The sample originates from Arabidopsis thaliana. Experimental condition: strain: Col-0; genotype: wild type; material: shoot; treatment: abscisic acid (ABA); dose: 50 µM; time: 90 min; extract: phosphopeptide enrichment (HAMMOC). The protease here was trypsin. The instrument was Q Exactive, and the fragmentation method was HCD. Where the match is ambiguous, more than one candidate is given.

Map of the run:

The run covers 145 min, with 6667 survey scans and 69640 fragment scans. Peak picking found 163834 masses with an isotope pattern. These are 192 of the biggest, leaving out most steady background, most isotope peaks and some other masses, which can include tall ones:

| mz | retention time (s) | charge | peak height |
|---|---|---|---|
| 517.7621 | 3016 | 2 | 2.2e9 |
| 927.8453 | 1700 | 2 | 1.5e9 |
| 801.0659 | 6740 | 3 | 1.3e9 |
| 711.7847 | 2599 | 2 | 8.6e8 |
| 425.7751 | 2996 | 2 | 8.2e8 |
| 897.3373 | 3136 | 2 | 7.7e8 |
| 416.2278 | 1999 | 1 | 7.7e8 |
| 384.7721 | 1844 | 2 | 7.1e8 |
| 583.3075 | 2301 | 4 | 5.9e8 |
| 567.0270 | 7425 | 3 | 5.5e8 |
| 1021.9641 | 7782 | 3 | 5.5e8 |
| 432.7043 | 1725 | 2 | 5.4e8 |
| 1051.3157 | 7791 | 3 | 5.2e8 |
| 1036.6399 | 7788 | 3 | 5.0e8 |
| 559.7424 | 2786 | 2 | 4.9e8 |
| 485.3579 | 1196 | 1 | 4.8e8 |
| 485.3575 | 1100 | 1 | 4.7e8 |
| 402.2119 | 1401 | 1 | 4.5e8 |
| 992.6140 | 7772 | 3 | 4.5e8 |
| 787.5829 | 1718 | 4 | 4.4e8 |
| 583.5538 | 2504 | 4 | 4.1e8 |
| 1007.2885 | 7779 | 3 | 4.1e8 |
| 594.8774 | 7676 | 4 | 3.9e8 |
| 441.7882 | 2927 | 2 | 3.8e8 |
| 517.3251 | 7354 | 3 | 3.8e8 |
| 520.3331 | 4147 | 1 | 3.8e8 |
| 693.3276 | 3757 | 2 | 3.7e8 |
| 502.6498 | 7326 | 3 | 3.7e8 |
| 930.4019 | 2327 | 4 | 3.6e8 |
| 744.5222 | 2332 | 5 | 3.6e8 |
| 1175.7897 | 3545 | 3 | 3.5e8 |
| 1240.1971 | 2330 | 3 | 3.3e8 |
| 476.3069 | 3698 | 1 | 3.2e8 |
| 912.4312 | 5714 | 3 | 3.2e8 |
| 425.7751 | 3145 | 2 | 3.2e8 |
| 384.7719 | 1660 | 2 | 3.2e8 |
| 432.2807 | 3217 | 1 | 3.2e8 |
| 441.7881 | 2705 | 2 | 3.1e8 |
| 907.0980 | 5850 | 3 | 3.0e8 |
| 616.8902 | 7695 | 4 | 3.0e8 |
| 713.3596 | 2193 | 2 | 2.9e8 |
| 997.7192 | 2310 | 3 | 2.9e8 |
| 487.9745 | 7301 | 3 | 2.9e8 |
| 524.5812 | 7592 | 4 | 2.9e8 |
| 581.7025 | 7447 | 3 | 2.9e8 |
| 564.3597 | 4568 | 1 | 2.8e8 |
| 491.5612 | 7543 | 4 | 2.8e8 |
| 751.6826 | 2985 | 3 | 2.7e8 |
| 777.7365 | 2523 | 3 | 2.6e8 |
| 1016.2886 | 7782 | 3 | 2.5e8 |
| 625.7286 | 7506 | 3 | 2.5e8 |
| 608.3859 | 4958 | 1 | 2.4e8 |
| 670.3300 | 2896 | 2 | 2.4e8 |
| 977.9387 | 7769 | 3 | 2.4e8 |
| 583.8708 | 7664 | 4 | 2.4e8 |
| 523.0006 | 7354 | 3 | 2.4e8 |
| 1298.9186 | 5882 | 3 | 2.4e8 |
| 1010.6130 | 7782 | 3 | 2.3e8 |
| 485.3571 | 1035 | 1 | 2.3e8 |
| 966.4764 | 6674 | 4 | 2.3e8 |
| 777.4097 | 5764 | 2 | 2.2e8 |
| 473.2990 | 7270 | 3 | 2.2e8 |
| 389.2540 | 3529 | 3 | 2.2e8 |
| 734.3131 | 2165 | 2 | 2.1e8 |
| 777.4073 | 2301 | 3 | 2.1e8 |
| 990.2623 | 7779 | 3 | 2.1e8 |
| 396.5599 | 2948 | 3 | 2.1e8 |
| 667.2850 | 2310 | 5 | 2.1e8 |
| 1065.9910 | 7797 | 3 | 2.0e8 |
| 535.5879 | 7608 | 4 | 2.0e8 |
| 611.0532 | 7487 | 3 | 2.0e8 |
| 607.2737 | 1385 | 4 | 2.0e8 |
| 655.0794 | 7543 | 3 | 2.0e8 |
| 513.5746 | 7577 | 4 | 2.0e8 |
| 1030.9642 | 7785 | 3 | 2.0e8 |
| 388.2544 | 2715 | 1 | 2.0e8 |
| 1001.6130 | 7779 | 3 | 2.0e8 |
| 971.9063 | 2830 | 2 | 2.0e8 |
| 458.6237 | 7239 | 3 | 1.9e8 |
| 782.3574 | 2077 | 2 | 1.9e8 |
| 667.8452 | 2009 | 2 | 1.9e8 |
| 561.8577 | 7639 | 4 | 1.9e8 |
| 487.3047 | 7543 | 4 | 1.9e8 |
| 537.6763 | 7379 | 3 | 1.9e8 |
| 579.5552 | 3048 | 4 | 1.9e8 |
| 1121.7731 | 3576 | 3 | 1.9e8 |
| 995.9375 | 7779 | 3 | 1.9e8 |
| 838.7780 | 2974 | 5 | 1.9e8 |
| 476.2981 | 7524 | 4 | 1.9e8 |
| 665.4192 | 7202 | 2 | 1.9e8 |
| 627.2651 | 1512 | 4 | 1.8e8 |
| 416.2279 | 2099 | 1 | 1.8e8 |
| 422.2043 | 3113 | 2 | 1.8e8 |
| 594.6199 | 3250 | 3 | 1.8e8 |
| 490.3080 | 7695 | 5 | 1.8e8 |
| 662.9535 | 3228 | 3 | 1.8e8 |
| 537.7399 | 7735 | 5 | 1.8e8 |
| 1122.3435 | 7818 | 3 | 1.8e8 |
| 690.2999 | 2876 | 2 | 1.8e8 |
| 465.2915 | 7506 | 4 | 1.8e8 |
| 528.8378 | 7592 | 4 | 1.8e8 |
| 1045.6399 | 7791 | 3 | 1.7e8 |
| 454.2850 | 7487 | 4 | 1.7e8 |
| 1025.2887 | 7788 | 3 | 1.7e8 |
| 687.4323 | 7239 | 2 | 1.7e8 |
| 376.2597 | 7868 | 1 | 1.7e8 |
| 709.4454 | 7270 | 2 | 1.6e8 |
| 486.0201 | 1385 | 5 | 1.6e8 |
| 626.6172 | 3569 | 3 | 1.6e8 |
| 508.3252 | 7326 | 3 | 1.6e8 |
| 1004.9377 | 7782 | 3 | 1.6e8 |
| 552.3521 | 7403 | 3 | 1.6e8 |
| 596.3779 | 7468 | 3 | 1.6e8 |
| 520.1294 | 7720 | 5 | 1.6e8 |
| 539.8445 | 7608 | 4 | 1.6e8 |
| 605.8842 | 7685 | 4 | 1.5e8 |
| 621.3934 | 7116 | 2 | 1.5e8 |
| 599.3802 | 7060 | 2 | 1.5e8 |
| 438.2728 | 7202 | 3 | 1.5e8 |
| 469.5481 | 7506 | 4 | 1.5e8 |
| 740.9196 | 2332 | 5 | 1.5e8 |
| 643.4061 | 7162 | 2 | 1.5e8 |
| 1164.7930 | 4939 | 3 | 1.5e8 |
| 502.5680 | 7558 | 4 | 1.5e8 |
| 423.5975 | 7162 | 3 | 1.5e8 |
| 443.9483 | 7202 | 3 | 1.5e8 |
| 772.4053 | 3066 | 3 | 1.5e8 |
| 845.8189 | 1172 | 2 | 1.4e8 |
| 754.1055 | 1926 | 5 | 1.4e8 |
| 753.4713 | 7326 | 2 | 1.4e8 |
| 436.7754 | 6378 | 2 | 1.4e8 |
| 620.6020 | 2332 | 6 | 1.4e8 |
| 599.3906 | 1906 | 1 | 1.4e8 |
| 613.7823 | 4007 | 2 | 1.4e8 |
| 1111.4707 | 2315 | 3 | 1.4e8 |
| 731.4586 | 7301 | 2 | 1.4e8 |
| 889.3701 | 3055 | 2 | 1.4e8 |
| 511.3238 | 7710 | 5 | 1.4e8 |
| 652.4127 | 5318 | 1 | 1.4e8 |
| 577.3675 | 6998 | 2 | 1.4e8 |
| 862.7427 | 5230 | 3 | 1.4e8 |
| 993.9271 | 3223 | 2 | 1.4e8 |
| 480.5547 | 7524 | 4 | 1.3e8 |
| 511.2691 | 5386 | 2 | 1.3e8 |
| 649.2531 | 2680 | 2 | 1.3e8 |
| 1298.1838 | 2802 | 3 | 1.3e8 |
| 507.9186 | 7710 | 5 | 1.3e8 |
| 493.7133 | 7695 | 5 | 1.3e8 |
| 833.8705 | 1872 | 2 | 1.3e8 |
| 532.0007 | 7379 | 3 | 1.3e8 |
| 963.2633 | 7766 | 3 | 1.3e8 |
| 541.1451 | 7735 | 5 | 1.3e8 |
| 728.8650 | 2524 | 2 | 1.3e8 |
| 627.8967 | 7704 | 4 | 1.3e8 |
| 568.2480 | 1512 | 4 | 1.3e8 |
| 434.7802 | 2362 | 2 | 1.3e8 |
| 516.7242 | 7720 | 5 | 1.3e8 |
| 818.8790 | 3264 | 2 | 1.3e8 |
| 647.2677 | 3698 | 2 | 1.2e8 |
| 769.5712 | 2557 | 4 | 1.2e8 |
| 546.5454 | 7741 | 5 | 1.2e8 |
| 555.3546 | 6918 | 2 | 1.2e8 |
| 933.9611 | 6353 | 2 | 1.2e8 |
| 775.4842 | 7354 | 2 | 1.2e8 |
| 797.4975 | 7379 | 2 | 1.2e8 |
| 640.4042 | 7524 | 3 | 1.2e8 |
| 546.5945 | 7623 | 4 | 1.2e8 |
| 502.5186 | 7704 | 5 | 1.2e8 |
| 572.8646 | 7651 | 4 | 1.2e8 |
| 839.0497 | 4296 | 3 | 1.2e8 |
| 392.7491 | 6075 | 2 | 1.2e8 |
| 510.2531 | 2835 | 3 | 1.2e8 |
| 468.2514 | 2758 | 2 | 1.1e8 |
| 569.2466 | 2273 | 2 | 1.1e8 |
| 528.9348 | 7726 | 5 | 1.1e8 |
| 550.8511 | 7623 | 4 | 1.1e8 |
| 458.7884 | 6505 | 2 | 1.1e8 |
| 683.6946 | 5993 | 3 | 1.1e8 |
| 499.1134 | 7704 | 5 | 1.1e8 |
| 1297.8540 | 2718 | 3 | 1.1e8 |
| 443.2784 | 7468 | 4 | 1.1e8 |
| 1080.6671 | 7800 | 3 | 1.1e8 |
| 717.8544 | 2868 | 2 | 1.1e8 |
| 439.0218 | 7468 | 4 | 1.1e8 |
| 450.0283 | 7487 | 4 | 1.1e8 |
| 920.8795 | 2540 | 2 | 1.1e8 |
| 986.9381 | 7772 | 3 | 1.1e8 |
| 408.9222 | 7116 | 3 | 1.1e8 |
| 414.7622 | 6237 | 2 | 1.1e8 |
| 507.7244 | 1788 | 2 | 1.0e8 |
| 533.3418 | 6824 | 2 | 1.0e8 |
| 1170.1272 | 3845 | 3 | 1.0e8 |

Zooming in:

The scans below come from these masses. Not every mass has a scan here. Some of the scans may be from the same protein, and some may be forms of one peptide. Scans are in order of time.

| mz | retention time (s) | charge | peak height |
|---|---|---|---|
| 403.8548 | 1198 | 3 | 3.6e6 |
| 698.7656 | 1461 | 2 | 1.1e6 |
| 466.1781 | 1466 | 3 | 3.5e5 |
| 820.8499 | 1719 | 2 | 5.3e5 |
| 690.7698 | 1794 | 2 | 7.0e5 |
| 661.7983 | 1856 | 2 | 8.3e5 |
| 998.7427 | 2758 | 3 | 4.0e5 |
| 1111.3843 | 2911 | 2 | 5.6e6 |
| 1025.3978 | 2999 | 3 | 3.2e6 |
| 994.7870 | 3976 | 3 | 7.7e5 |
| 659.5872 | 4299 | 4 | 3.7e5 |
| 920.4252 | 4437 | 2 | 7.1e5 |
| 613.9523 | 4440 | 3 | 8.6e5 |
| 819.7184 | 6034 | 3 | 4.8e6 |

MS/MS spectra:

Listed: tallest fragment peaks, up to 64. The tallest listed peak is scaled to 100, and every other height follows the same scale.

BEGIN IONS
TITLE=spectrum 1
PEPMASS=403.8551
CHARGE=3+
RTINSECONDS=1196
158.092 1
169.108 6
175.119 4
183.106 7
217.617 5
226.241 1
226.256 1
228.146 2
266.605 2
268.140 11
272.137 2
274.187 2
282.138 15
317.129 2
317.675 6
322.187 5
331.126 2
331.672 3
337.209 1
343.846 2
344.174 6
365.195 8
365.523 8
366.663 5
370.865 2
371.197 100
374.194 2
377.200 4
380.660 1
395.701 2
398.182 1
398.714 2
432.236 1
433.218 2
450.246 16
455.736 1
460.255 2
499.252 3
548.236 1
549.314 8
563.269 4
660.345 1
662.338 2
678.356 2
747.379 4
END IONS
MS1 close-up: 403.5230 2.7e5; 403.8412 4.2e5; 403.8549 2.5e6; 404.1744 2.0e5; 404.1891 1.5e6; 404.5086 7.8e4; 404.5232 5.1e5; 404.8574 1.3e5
Candidates, best first:
1. RAHS[Phospho]EVQFR: 99%
From: bZIP transcription factor 18 (BZIP18, O22873)
Fragment annotation: y1 175.119; y2 322.187; y3 450.246; y4 549.314; y5 678.356; b2 228.146; b3++ 183.106; b4++ 266.605; b5++ 331.126; b6++ 380.660; y1-NH3 158.092; y3-H2O 432.236; y3-NH3 433.218; y5-H2O 660.345; y6-H3PO4 747.379; y6-H3PO4++ 374.194; b4-H3PO4++ 217.617; b5-H3PO4 563.269; b5-H3PO4++ 282.138; b6-H3PO4 662.338; b6-H3PO4++ 331.672; b7-H3PO4++ 395.701; a3 337.209; p-H3PO4+++ 371.197; p-NH3+++ 398.182

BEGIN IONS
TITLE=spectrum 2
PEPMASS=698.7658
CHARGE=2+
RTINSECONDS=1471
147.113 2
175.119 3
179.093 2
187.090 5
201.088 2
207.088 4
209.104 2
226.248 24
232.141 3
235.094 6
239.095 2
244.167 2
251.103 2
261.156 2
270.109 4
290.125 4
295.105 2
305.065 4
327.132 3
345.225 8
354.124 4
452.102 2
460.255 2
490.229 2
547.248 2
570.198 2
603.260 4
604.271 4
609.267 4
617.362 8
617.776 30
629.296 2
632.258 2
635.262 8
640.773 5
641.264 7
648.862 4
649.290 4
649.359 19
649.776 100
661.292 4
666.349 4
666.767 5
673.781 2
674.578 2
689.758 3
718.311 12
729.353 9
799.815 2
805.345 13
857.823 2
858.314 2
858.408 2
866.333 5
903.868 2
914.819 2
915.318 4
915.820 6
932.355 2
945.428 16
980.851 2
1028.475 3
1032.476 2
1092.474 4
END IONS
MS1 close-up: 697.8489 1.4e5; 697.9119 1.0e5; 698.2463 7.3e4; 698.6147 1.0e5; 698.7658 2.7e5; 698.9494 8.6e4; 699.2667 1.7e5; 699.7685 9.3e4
Candidates, best first:
1. S[Phospho]HM[Oxidation]SEGPDDLGR: 99%
From: Regulator of Vps4 activity in the MVB pathway protein (ISTL4, F4JNM2)
Fragment annotation: y1 175.119; y2 232.141; y3 345.225; y4 460.255; y7 729.353; y8 858.408; y9 945.428; y10 1092.474; b2 305.065; b3 452.102; b2-H3PO4 207.088; b3-H3PO4 354.124; b5-H3PO4 570.198; p-H3PO4++ 649.776; p-CH4SO++ 666.767; p-H2O++ 689.758; int. GPD 270.109

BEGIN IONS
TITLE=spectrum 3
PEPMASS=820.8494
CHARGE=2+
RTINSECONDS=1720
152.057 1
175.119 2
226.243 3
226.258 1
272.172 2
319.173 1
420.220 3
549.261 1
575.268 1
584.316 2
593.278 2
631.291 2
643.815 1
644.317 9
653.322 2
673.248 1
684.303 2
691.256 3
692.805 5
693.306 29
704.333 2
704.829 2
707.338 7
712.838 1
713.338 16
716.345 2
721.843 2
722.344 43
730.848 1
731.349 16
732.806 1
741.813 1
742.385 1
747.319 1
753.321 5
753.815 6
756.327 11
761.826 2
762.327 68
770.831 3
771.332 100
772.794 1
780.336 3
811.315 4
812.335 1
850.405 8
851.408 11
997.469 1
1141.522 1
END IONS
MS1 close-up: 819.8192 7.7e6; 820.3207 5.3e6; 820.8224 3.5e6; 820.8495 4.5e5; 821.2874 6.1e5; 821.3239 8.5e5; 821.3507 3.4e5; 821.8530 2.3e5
Candidates, best first:
1. LGSGSGSAS[Phospho]DSAGPSAPR: 65%
2. LGSGSGS[Phospho]ASDSAGPSAPR: 15%
The fragments leave the site open.
From: bZIP transcription factor 18 (BZIP18, O22873), if the peptide is right
Fragment annotation (first sequence): y1 175.119; y2 272.172; y6 584.316; y8 742.385; y11-H3PO4 997.469; y13-H3PO4 1141.522; p-NH3++ 812.335

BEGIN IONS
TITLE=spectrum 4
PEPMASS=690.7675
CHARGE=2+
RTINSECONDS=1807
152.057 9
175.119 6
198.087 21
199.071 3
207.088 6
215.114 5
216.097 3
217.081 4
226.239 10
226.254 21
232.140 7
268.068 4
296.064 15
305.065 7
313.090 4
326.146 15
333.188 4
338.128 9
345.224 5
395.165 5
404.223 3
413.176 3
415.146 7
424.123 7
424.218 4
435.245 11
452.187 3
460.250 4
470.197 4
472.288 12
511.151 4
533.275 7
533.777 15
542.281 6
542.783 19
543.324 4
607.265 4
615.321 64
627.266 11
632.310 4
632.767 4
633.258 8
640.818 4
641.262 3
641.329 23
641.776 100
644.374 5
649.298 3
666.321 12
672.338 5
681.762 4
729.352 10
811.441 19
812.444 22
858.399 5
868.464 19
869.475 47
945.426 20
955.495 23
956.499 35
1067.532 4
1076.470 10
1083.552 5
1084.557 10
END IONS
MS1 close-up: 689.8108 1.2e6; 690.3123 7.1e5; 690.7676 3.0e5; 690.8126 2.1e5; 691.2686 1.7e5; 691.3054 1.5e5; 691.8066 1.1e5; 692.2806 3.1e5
Compared with scan 2, this peptide measures about 16.00 Da lighter. The peaks in common include scan 2's b2, y1, y2, y3, y4, y7, y8 and y9. Moved by the same mass: scan 2's y10 to 1076.470.
Candidates, best first:
1. S[Phospho]HMSEGPDDLGR: 99%
From: Regulator of Vps4 activity in the MVB pathway protein (ISTL4, F4JNM2)
Fragment annotation: y1 175.119; y2 232.140; y3 345.224; y4 460.250; y6 672.338; y7 729.352; y8 858.399; y9 945.426; y10 1076.470; y11++ 607.265; b2 305.065; y2-NH3 215.114; b2-H3PO4 207.088; b3-H3PO4 338.128; p-H3PO4++ 641.776; p-H2O++ 681.762

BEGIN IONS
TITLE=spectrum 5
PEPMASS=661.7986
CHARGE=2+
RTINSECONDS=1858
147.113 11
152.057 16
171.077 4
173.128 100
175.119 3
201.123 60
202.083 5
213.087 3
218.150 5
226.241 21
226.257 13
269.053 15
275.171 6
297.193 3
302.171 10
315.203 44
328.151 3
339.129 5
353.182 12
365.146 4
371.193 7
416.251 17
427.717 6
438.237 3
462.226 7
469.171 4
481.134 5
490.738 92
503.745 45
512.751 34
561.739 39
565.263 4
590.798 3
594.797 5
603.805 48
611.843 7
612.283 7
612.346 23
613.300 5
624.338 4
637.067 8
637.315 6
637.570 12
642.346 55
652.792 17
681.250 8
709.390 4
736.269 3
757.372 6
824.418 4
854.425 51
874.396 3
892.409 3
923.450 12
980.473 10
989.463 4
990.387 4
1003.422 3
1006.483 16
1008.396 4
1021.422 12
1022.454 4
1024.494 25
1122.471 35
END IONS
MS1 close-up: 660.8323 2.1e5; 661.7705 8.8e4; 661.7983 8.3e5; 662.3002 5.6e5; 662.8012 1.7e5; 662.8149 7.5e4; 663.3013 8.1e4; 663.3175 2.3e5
Candidates, best first:
1. TVTS[Phospho]PDPETPAK: 99%
From: Regulator of Vps4 activity in the MVB pathway protein (ISTL4, F4JNM2)
Fragment annotation: y1 147.113; y2 218.150; y3 315.203; y4 416.251; y6 642.346; y7 757.372; y8 854.425; y8++ 427.717; y9 1021.422; y10 1122.471; y10++ 561.739; b2 201.123; b3 302.171; b4 469.171; b6 681.250; b9 1008.396; y3-H2O 297.193; y6-H2O 624.338; y9-H3PO4 923.450; y9-H2O 1003.422; y9-H3PO4++ 462.226; y10-H3PO4 1024.494; y10-H3PO4++ 512.751; b4-H3PO4 371.193; b9-H2O 990.387; a2 173.128; p-H2O++ 652.792; int. PD 213.087; int. TS[Phospho] 269.053; int. PET 328.151; int. TS[Phospho]PD 481.134

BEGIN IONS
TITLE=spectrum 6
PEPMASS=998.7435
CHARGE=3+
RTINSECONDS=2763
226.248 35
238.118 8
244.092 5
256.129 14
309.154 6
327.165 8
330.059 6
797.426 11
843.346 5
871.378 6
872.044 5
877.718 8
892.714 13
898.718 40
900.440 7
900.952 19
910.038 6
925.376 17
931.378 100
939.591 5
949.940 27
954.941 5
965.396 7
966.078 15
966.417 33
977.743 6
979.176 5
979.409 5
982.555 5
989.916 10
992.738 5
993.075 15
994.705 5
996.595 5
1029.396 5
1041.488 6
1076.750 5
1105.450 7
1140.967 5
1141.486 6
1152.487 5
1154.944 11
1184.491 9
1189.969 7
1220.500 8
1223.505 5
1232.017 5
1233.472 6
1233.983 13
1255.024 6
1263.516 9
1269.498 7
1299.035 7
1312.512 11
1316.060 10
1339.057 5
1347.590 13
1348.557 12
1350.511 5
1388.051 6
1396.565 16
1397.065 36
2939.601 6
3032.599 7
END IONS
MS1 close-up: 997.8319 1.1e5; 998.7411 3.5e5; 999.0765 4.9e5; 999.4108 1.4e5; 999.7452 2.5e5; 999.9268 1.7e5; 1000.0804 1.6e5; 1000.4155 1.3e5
Candidates, best first:
1. TTPASASASYFHTM[Oxidation]SS[Phospho]DDEDEKEVHR: 40%
2. TTPASASASYFHTM[Oxidation]S[Phospho]SDDEDEKEVHR: 30%
3. TTPASASASYFHT[Phospho]M[Oxidation]SSDDEDEKEVHR: 15%
The fragments leave the site open.
From: Regulator of Vps4 activity in the MVB pathway protein (ISTL4, F4JNM2)
Fragment annotation (first sequence): y6 797.426; y8 1041.488; y16++ 1029.396; y19++ 1189.969; y20++ 1233.472; y22++ 1312.512; y24++ 1396.565; y24+++ 931.378; y18-H3PO4++ 1105.450; y19-H3PO4++ 1140.967; y20-H3PO4++ 1184.491; y22-H3PO4++ 1263.516; y23-H3PO4++ 1299.035; y24-H3PO4++ 1347.590; y24-NH3++ 1388.051; p-H3PO4+++ 966.078; p-H2O+++ 992.738; p-NH3+++ 993.075; int. PAS-H2O 238.118; int. PAS 256.129; int. PASA 327.165; p-H3PO4+++ M+1 966.417; y20++ M+1 1233.983; y24++ M+1 1397.065

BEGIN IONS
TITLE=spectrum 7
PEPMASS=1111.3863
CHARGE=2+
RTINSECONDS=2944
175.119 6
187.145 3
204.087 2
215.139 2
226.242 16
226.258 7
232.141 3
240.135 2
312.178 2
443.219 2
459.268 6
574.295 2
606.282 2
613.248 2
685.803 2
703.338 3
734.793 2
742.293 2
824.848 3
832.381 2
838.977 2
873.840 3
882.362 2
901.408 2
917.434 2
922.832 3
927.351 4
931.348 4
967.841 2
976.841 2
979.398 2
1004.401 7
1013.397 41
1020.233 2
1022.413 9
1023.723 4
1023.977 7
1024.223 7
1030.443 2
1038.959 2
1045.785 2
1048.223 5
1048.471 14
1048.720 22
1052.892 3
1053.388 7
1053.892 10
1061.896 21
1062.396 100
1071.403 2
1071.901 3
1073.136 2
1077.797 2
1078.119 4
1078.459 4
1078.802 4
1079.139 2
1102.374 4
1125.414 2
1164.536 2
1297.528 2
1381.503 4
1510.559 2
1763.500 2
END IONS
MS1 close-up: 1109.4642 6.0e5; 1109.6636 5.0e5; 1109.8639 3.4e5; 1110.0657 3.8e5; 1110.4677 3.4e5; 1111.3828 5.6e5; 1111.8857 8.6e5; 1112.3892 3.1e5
Candidates, best first:
1. FDDYDRDS[Phospho]ES[Phospho]EEDNLGR: 99%
From: Regulator of Vps4 activity in the MVB pathway protein (ISTL4, F4JNM2)
Fragment annotation: y1 175.119; y2 232.141; y4 459.268; y5 574.295; y6 703.338; y7 832.381; y14++ 922.832; b7 927.351; b13 1763.500; y8-H3PO4 901.408; y9-H3PO4 1030.443; y12-H3PO4++ 734.793; y14-H3PO4++ 873.840; y15-H3PO4++ 931.348; b9-H3PO4 1125.414; p-H3PO4++ 1062.396; p-H2O++ 1102.374

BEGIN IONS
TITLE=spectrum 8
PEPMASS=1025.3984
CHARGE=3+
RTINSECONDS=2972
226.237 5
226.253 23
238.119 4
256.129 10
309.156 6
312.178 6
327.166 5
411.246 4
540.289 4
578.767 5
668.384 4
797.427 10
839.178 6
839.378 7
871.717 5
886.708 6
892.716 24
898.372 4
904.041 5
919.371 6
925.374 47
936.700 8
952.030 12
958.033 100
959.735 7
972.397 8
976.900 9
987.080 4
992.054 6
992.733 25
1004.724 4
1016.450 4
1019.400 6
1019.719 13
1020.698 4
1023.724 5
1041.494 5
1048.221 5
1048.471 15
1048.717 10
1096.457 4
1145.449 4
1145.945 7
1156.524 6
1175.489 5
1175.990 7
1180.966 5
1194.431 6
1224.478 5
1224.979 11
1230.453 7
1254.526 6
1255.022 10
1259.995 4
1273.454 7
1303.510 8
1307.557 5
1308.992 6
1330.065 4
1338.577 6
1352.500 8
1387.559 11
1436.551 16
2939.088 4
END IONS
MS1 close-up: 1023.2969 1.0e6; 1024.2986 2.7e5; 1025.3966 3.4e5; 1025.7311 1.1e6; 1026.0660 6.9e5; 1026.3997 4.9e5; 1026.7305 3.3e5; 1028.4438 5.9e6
Candidates, best first:
1. TTPASASAS[Phospho]YFHTM[Oxidation]S[Phospho]SDDEDEKEVHR: 15%
2. TTPASASASYFHTM[Oxidation]S[Phospho]S[Phospho]DDEDEKEVHR: 15%
3. TTPASASAS[Phospho]YFHTM[Oxidation]SS[Phospho]DDEDEKEVHR: 15%
4. TTPASASAS[Phospho]YFHT[Phospho]M[Oxidation]SSDDEDEKEVHR: 10%
The fragments leave the site open.
From: Regulator of Vps4 activity in the MVB pathway protein (ISTL4, F4JNM2), if the peptide is right
Fragment annotation (first sequence): y2 312.178; y3 411.246; y4 540.289; y5 668.384; y6 797.427; y8 1041.494; y9 1156.524; y9++ 578.767; y18++ 1194.431; y20++ 1273.454; y21++ 1308.992; y22++ 1352.500; y24++ 1436.551; y24+++ 958.033; y10-NH3 1254.526; y18-H3PO4++ 1145.449; y19-H3PO4++ 1180.966; y20-H3PO4++ 1224.478; y21-H3PO4++ 1259.995; y22-H3PO4++ 1303.510; y24-H3PO4++ 1387.559; p-H3PO4+++ 992.733; p-H2O+++ 1019.400; p-NH3+++ 1019.719; int. PAS-H2O 238.119; int. PAS 256.129; int. PASA 327.166; y18-H3PO4++ M+1 1145.945; y20-H3PO4++ M+1 1224.979

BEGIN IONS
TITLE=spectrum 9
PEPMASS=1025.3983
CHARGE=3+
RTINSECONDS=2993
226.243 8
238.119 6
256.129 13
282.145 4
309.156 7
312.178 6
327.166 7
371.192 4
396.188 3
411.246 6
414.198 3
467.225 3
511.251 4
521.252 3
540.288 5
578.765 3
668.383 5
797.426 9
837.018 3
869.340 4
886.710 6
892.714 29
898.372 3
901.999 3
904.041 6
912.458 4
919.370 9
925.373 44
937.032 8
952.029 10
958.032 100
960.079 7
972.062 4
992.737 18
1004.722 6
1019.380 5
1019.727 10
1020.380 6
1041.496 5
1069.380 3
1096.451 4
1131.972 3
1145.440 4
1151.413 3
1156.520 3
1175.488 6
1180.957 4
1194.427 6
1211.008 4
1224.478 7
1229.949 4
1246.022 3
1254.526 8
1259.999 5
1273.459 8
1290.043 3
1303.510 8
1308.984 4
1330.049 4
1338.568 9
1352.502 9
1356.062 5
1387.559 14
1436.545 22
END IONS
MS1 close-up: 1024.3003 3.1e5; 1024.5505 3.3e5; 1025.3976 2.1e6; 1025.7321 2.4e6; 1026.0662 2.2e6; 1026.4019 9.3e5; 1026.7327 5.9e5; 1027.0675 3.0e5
Candidates, best first:
1. TTPASASASYFHTM[Oxidation]S[Phospho]S[Phospho]DDEDEKEVHR: 50%
2. TTPASASASYFHT[Phospho]M[Oxidation]SS[Phospho]DDEDEKEVHR: 20%
3. TTPASASASYFHT[Phospho]M[Oxidation]S[Phospho]SDDEDEKEVHR: 20%
The fragments leave the site open.
From: Regulator of Vps4 activity in the MVB pathway protein (ISTL4, F4JNM2)
Fragment annotation (first sequence): y2 312.178; y3 411.246; y4 540.288; y5 668.383; y6 797.426; y7 912.458; y8 1041.496; y8++ 521.252; y9 1156.520; y9++ 578.765; y16++ 1069.380; y18++ 1194.427; y19++ 1229.949; y20++ 1273.459; y21++ 1308.984; y22++ 1352.502; y24++ 1436.545; y24+++ 958.032; b4 371.192; y10-NH3 1254.526; y18-H3PO4++ 1145.440; y19-H3PO4++ 1180.957; y20-H3PO4++ 1224.478; y21-H3PO4++ 1259.999; y22-H3PO4++ 1303.510; y24-H3PO4++ 1387.559; b3-H2O 282.145; b6-H2O 511.251; p-H3PO4+++ 992.737; p-NH3+++ 1019.727; int. PAS-H2O 238.119; int. PAS 256.129; int. PASA 327.166; int. PASAS 414.198

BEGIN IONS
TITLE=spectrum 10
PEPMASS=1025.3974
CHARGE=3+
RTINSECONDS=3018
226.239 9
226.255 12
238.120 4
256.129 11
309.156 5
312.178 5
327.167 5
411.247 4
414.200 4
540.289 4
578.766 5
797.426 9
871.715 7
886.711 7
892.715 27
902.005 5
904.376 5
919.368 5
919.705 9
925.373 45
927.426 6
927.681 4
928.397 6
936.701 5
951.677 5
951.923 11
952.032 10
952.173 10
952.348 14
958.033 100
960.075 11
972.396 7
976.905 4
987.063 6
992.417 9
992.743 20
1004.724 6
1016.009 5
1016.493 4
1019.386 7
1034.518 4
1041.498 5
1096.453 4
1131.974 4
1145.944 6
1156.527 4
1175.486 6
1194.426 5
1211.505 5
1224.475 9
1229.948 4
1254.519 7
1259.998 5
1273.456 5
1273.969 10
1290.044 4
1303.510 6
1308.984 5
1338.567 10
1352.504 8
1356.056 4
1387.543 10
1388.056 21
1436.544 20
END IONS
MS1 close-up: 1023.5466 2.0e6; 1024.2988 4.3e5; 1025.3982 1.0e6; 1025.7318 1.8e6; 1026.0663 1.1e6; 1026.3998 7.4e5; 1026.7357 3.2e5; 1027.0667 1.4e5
Candidates, best first:
1. TTPASASASYFHTM[Oxidation]S[Phospho]S[Phospho]DDEDEKEVHR: 20%
2. TTPASASAS[Phospho]YFHTM[Oxidation]S[Phospho]SDDEDEKEVHR: 10%
3. TTPASASAS[Phospho]YFHTM[Oxidation]SS[Phospho]DDEDEKEVHR: 10%
4. TTPASASASYFHT[Phospho]M[Oxidation]SS[Phospho]DDEDEKEVHR: 10%
The fragments leave the site open.
From: Regulator of Vps4 activity in the MVB pathway protein (ISTL4, F4JNM2), if the peptide is right
Fragment annotation (first sequence): y2 312.178; y3 411.247; y4 540.289; y6 797.426; y8 1041.498; y9 1156.527; y9++ 578.766; y18++ 1194.426; y19++ 1229.948; y20++ 1273.456; y21++ 1308.984; y22++ 1352.504; y24++ 1436.544; y24+++ 958.033; y10-NH3 1254.519; y20-H3PO4++ 1224.475; y21-H3PO4++ 1259.998; y22-H3PO4++ 1303.510; p-H3PO4+++ 992.743; p-H2O+++ 1019.386; int. PAS-H2O 238.120; int. PAS 256.129; int. PASA 327.167; int. PASAS 414.200

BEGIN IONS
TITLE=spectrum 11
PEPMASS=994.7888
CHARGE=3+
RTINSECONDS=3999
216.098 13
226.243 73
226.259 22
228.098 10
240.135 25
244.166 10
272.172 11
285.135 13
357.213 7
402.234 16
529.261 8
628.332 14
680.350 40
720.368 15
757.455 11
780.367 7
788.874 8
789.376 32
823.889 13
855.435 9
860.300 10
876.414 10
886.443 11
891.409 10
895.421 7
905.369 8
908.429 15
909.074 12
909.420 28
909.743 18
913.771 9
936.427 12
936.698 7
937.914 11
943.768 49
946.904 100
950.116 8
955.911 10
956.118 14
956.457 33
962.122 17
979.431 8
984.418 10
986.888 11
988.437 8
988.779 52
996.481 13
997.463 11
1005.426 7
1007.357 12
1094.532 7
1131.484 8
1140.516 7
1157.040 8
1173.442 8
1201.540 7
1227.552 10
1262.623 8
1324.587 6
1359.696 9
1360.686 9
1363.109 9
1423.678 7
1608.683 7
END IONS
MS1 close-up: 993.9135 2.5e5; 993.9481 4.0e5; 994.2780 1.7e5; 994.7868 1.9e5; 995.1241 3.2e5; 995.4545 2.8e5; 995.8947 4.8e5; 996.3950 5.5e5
Candidates, best first:
1. EKPSSPPTFDDGPTS[Phospho]PPASLHEPEPSAK: 80%
2. EKPSSPPTFDDGPT[Phospho]SPPASLHEPEPSAK: 10%
The fragments leave the site open.
From: Regulator of Vps4 activity in the MVB pathway protein (ISTL4, F4JNM2)
Fragment annotation (first sequence): y4 402.234; y6 628.332; y10 1094.532; y12 1262.623; y13 1359.696; y13++ 680.350; y17++ 891.409; y23++ 1227.552; y26++ 1363.109; y26+++ 909.074; b5 529.261; b11 1201.540; b19++ 988.437; y8-H2O 876.414; b2-H2O 240.135; b19-H2O++ 979.431; p-H3PO4+++ 962.122; p-H2O+++ 988.779

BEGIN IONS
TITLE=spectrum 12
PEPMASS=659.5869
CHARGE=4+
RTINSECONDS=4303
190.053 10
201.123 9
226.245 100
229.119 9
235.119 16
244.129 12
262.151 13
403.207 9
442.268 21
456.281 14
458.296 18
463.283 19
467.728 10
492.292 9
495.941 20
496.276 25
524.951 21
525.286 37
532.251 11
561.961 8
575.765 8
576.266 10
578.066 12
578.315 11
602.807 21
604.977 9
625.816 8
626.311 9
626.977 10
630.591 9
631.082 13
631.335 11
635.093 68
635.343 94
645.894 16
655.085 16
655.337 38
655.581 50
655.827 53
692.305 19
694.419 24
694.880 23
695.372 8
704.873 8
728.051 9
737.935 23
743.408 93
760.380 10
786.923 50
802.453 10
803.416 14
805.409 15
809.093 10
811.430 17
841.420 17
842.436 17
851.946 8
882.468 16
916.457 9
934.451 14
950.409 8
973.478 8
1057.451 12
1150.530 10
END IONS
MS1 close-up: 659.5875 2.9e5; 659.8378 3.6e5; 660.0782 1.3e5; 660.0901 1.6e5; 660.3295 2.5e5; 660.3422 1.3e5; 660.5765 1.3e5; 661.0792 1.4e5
Candidates, best first:
1. IDKVSFDEESPPKLS[Phospho]PEAKPLTK: 99%
From: Regulator of Vps4 activity in the MVB pathway protein (ISTL4, F4JNM2)
Fragment annotation: y4 458.296; y8++ 442.268; y12++ 694.880; y13++ 743.408; y13+++ 495.941; y14++ 786.923; y14+++ 524.951; y17++ 973.478; y20+++ 760.380; y22+++ 841.420; b2 229.119; b4 456.281; b7 805.409; b7++ 403.207; b8 934.451; b8++ 467.728; b9++ 532.251; b10 1150.530; b10++ 575.765; y12-H3PO4++ 645.894; y13-H3PO4++ 694.419; y14-H3PO4++ 737.935; y15-H3PO4++ 802.453; y15-H2O++ 842.436; a2 201.123; p-H3PO4++++ 635.093; p-H2O++++ 655.085; p-NH3++++ 655.337; int. DK 244.129; y13+++ M+1 496.276; y14+++ M+1 525.286; b10++ M+1 576.266; p-H3PO4++++ M+1 635.343

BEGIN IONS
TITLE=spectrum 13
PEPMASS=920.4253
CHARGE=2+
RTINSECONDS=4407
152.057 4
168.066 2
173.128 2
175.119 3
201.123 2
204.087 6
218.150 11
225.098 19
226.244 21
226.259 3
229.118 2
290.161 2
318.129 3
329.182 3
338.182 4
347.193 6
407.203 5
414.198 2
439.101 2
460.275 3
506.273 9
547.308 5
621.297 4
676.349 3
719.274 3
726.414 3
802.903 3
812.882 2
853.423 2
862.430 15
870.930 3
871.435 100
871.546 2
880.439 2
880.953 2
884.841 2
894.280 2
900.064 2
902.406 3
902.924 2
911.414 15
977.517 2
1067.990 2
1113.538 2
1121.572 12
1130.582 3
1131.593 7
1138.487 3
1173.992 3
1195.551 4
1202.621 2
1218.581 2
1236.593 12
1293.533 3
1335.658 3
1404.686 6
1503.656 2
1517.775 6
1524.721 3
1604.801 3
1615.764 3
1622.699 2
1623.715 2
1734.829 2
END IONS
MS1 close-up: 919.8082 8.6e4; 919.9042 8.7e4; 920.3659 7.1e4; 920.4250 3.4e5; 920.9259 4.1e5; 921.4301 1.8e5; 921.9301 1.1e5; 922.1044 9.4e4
Candidates, best first:
1. HSLS[Phospho]VDGSSTLESIEAK: 99%
From: bZIP transcription factor 18 (BZIP18, O22873)
Fragment annotation: y2 218.150; y3 347.193; y4 460.275; y5 547.308; y6 676.349; y9 977.517; y11 1121.572; y12 1236.593; y13 1335.658; y15 1615.764; b2 225.098; b3 338.182; b6 719.274; b12 1293.533; b15 1622.699; y2-NH3 201.123; y3-H2O 329.182; y12-H2O 1218.581; y14-H3PO4 1404.686; y15-H3PO4 1517.775; y16-H3PO4 1604.801; y16-H3PO4++ 802.903; b4-H3PO4 407.203; b5-H3PO4 506.273; b6-H3PO4 621.297; b12-H3PO4 1195.551; b15-H3PO4 1524.721; p-H3PO4++ 871.435; p-H2O++ 911.414; b15 M+1 1623.715

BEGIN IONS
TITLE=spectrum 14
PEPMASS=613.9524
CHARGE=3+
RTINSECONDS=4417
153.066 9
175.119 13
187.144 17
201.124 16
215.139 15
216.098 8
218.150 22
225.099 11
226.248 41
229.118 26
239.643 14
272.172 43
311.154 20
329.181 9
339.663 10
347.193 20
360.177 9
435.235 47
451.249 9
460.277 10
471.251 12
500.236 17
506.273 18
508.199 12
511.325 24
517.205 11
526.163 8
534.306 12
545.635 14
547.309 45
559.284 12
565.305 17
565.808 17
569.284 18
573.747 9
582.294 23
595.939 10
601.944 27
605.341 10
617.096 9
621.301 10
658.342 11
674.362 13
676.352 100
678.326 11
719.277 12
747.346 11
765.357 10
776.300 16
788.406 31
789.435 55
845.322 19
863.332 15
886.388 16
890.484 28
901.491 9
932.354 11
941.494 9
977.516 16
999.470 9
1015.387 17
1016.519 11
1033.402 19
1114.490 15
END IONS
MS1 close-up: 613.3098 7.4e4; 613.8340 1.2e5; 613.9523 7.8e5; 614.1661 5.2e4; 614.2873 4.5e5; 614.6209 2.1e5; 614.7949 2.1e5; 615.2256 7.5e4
The same neutral mass as scan 13, in a different charge state and at about the same time. Recurring here: scan 13's b2, b6, y2, y3, y4, y5, y6 and y9.
Candidates, best first:
1. HSLS[Phospho]VDGSSTLESIEAK: 90%
2. HS[Phospho]LSVDGSSTLESIEAK: 5%
The fragments leave the site open.
From: bZIP transcription factor 18 (BZIP18, O22873)
Fragment annotation (first sequence): y2 218.150; y3 347.193; y4 460.277; y5 547.309; y6 676.352; y7 789.435; y8 890.484; y9 977.516; b2 225.099; b6 719.277; b7 776.300; b8 863.332; y2-NH3 201.124; y3-H2O 329.181; y6-H2O 658.342; b5-H3PO4 506.273; b6-H3PO4 621.301; b6-H3PO4++ 311.154; b7-H3PO4 678.326; b7-H3PO4++ 339.663; b8-H3PO4 765.357; b8-H2O 845.322; b9-H2O 932.354; b10-H2O 1033.402; b10-H2O++ 517.205; b11-H2O++ 573.747; int. TL-CO 187.144; int. TL 215.139

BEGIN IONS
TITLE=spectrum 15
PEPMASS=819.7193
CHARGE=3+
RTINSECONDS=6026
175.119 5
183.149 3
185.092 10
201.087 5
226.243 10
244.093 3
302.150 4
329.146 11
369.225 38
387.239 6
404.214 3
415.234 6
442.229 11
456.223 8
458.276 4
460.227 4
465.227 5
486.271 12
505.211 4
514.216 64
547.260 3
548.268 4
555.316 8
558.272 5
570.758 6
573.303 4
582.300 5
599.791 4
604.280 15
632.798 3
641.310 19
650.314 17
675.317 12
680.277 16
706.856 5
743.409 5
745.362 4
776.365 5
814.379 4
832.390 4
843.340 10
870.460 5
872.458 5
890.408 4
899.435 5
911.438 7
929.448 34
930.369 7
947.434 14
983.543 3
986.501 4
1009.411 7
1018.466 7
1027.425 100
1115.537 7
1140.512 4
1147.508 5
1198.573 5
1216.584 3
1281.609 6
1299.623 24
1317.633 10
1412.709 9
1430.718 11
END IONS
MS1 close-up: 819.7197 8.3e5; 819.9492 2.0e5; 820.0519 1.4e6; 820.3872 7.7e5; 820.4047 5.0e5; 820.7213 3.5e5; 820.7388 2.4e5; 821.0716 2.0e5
Candidates, best first:
1. FGPLASGLENETTLPSYGSS[Phospho]PPR: 90%
2. FGPLASGLENETTLPSYGS[Phospho]SPPR: 10%
The fragments leave the site open.
From: Regulator of Vps4 activity in the MVB pathway protein (ISTL4, F4JNM2)
Fragment annotation (first sequence): y1 175.119; y3 369.225; y6 680.277; y7 843.340; y8 930.369; y9 1027.425; y9++ 514.216; y10 1140.512; y10++ 570.758; b3 302.150; b4 415.234; b5 486.271; b6 573.303; b8 743.409; b9 872.458; b10 986.501; b11 1115.537; b12 1216.584; b13 1317.633; b14 1430.718; y6-H3PO4 582.300; y7-H3PO4 745.362; y8-H3PO4 832.390; y9-H3PO4 929.448; y9-H2O 1009.411; y9-H3PO4++ 465.227; y9-H2O++ 505.211; b12-H2O 1198.573; b13-H2O 1299.623; b14-H2O 1412.709; a4 387.239; a5 458.276; int. PS 185.092; int. EN 244.093

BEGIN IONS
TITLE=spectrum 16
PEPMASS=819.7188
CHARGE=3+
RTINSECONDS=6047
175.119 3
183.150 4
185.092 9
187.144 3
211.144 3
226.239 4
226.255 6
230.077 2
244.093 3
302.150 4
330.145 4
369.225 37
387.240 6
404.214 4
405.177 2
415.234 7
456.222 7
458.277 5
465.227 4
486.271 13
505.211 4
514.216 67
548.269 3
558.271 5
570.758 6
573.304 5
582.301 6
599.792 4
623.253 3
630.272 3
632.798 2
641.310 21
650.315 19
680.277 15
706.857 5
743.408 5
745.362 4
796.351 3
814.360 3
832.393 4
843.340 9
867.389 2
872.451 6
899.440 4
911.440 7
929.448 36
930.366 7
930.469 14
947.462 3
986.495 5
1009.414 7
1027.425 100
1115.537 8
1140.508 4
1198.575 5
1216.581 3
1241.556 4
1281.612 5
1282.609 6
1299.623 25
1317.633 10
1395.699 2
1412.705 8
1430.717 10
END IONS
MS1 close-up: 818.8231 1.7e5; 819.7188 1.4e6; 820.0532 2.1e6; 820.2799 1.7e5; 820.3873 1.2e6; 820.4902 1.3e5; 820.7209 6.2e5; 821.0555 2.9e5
The same precursor as scan 15 and at about the same time. The peaks in common include that scan's y3, y6, y7, y8, y9, y9++, y10 and y10++.
Candidates, best first:
1. FGPLASGLENETTLPSYGSS[Phospho]PPR: 85%
2. FGPLASGLENETTLPSYGS[Phospho]SPPR: 10%
The fragments leave the site open.
From: Regulator of Vps4 activity in the MVB pathway protein (ISTL4, F4JNM2)
Fragment annotation (first sequence): y1 175.119; y3 369.225; y5 623.253; y6 680.277; y7 843.340; y8 930.366; y9 1027.425; y9++ 514.216; y10 1140.508; y10++ 570.758; y11 1241.556; b3 302.150; b4 415.234; b5 486.271; b6 573.304; b8 743.408; b9 872.451; b10 986.495; b11 1115.537; b12 1216.581; b13 1317.633; b14 1430.717; y6-H3PO4 582.301; y7-H3PO4 745.362; y8-H3PO4 832.393; y9-H3PO4 929.448; y9-H2O 1009.414; y9-H3PO4++ 465.227; y9-H2O++ 505.211; b12-H2O 1198.575; b13-H2O 1299.623; b14-H2O 1412.705; a4 387.240; a5 458.277; int. PL-CO 183.150; int. PS 185.092; int. PL 211.144; int. EN 244.093; int. PSYG 405.177

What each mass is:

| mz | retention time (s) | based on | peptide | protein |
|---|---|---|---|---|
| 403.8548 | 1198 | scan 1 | RAHS[Phospho]EVQFR | BZIP18 |
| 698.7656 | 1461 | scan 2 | S[Phospho]HM[Oxidation]SEGPDDLGR | ISTL4 |
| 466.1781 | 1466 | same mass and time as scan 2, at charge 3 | S[Phospho]HM[Oxidation]SEGPDDLGR | ISTL4 |
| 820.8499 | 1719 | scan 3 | LGSGSGSAS[Phospho]DSAGPSAPR (uncertain) | BZIP18, if the peptide is right |
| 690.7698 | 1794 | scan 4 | S[Phospho]HMSEGPDDLGR | ISTL4 |
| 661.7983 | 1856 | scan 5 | TVTS[Phospho]PDPETPAK | ISTL4 |
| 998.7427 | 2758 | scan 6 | TTPASASASYFHTM[Oxidation]SS[Phospho]DDEDEKEVHR (site uncertain) | ISTL4 |
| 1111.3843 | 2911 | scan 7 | FDDYDRDS[Phospho]ES[Phospho]EEDNLGR | ISTL4 |
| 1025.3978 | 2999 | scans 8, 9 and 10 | TTPASASASYFHTM[Oxidation]S[Phospho]S[Phospho]DDEDEKEVHR (site uncertain) | ISTL4 |
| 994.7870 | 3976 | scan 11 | EKPSSPPTFDDGPTS[Phospho]PPASLHEPEPSAK (site uncertain) | ISTL4 |
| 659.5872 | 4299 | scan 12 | IDKVSFDEESPPKLS[Phospho]PEAKPLTK | ISTL4 |
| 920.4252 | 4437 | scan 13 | HSLS[Phospho]VDGSSTLESIEAK | BZIP18 |
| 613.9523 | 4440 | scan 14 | HSLS[Phospho]VDGSSTLESIEAK (site uncertain) | BZIP18 |
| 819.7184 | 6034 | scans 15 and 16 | FGPLASGLENETTLPSYGSS[Phospho]PPR (site uncertain) | ISTL4 |

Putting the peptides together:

- Scans 1, 13 and 14: 2 peptides of bZIP transcription factor 18 (BZIP18, O22873). These scans cover residues 36-44 and 117-133 of its 367 residues. Scan 3 may belong here too.
- Scans 2, 4, 5, 6, 7, 9, 11, 12, 15 and 16: 7 peptides of Regulator of Vps4 activity in the MVB pathway protein (ISTL4, F4JNM2). These scans cover residues 578-622, 638-649, 679-701, 818-843, 874-896 and 1054-1065 of its 1090 residues. Scans 8 and 10 may belong here too.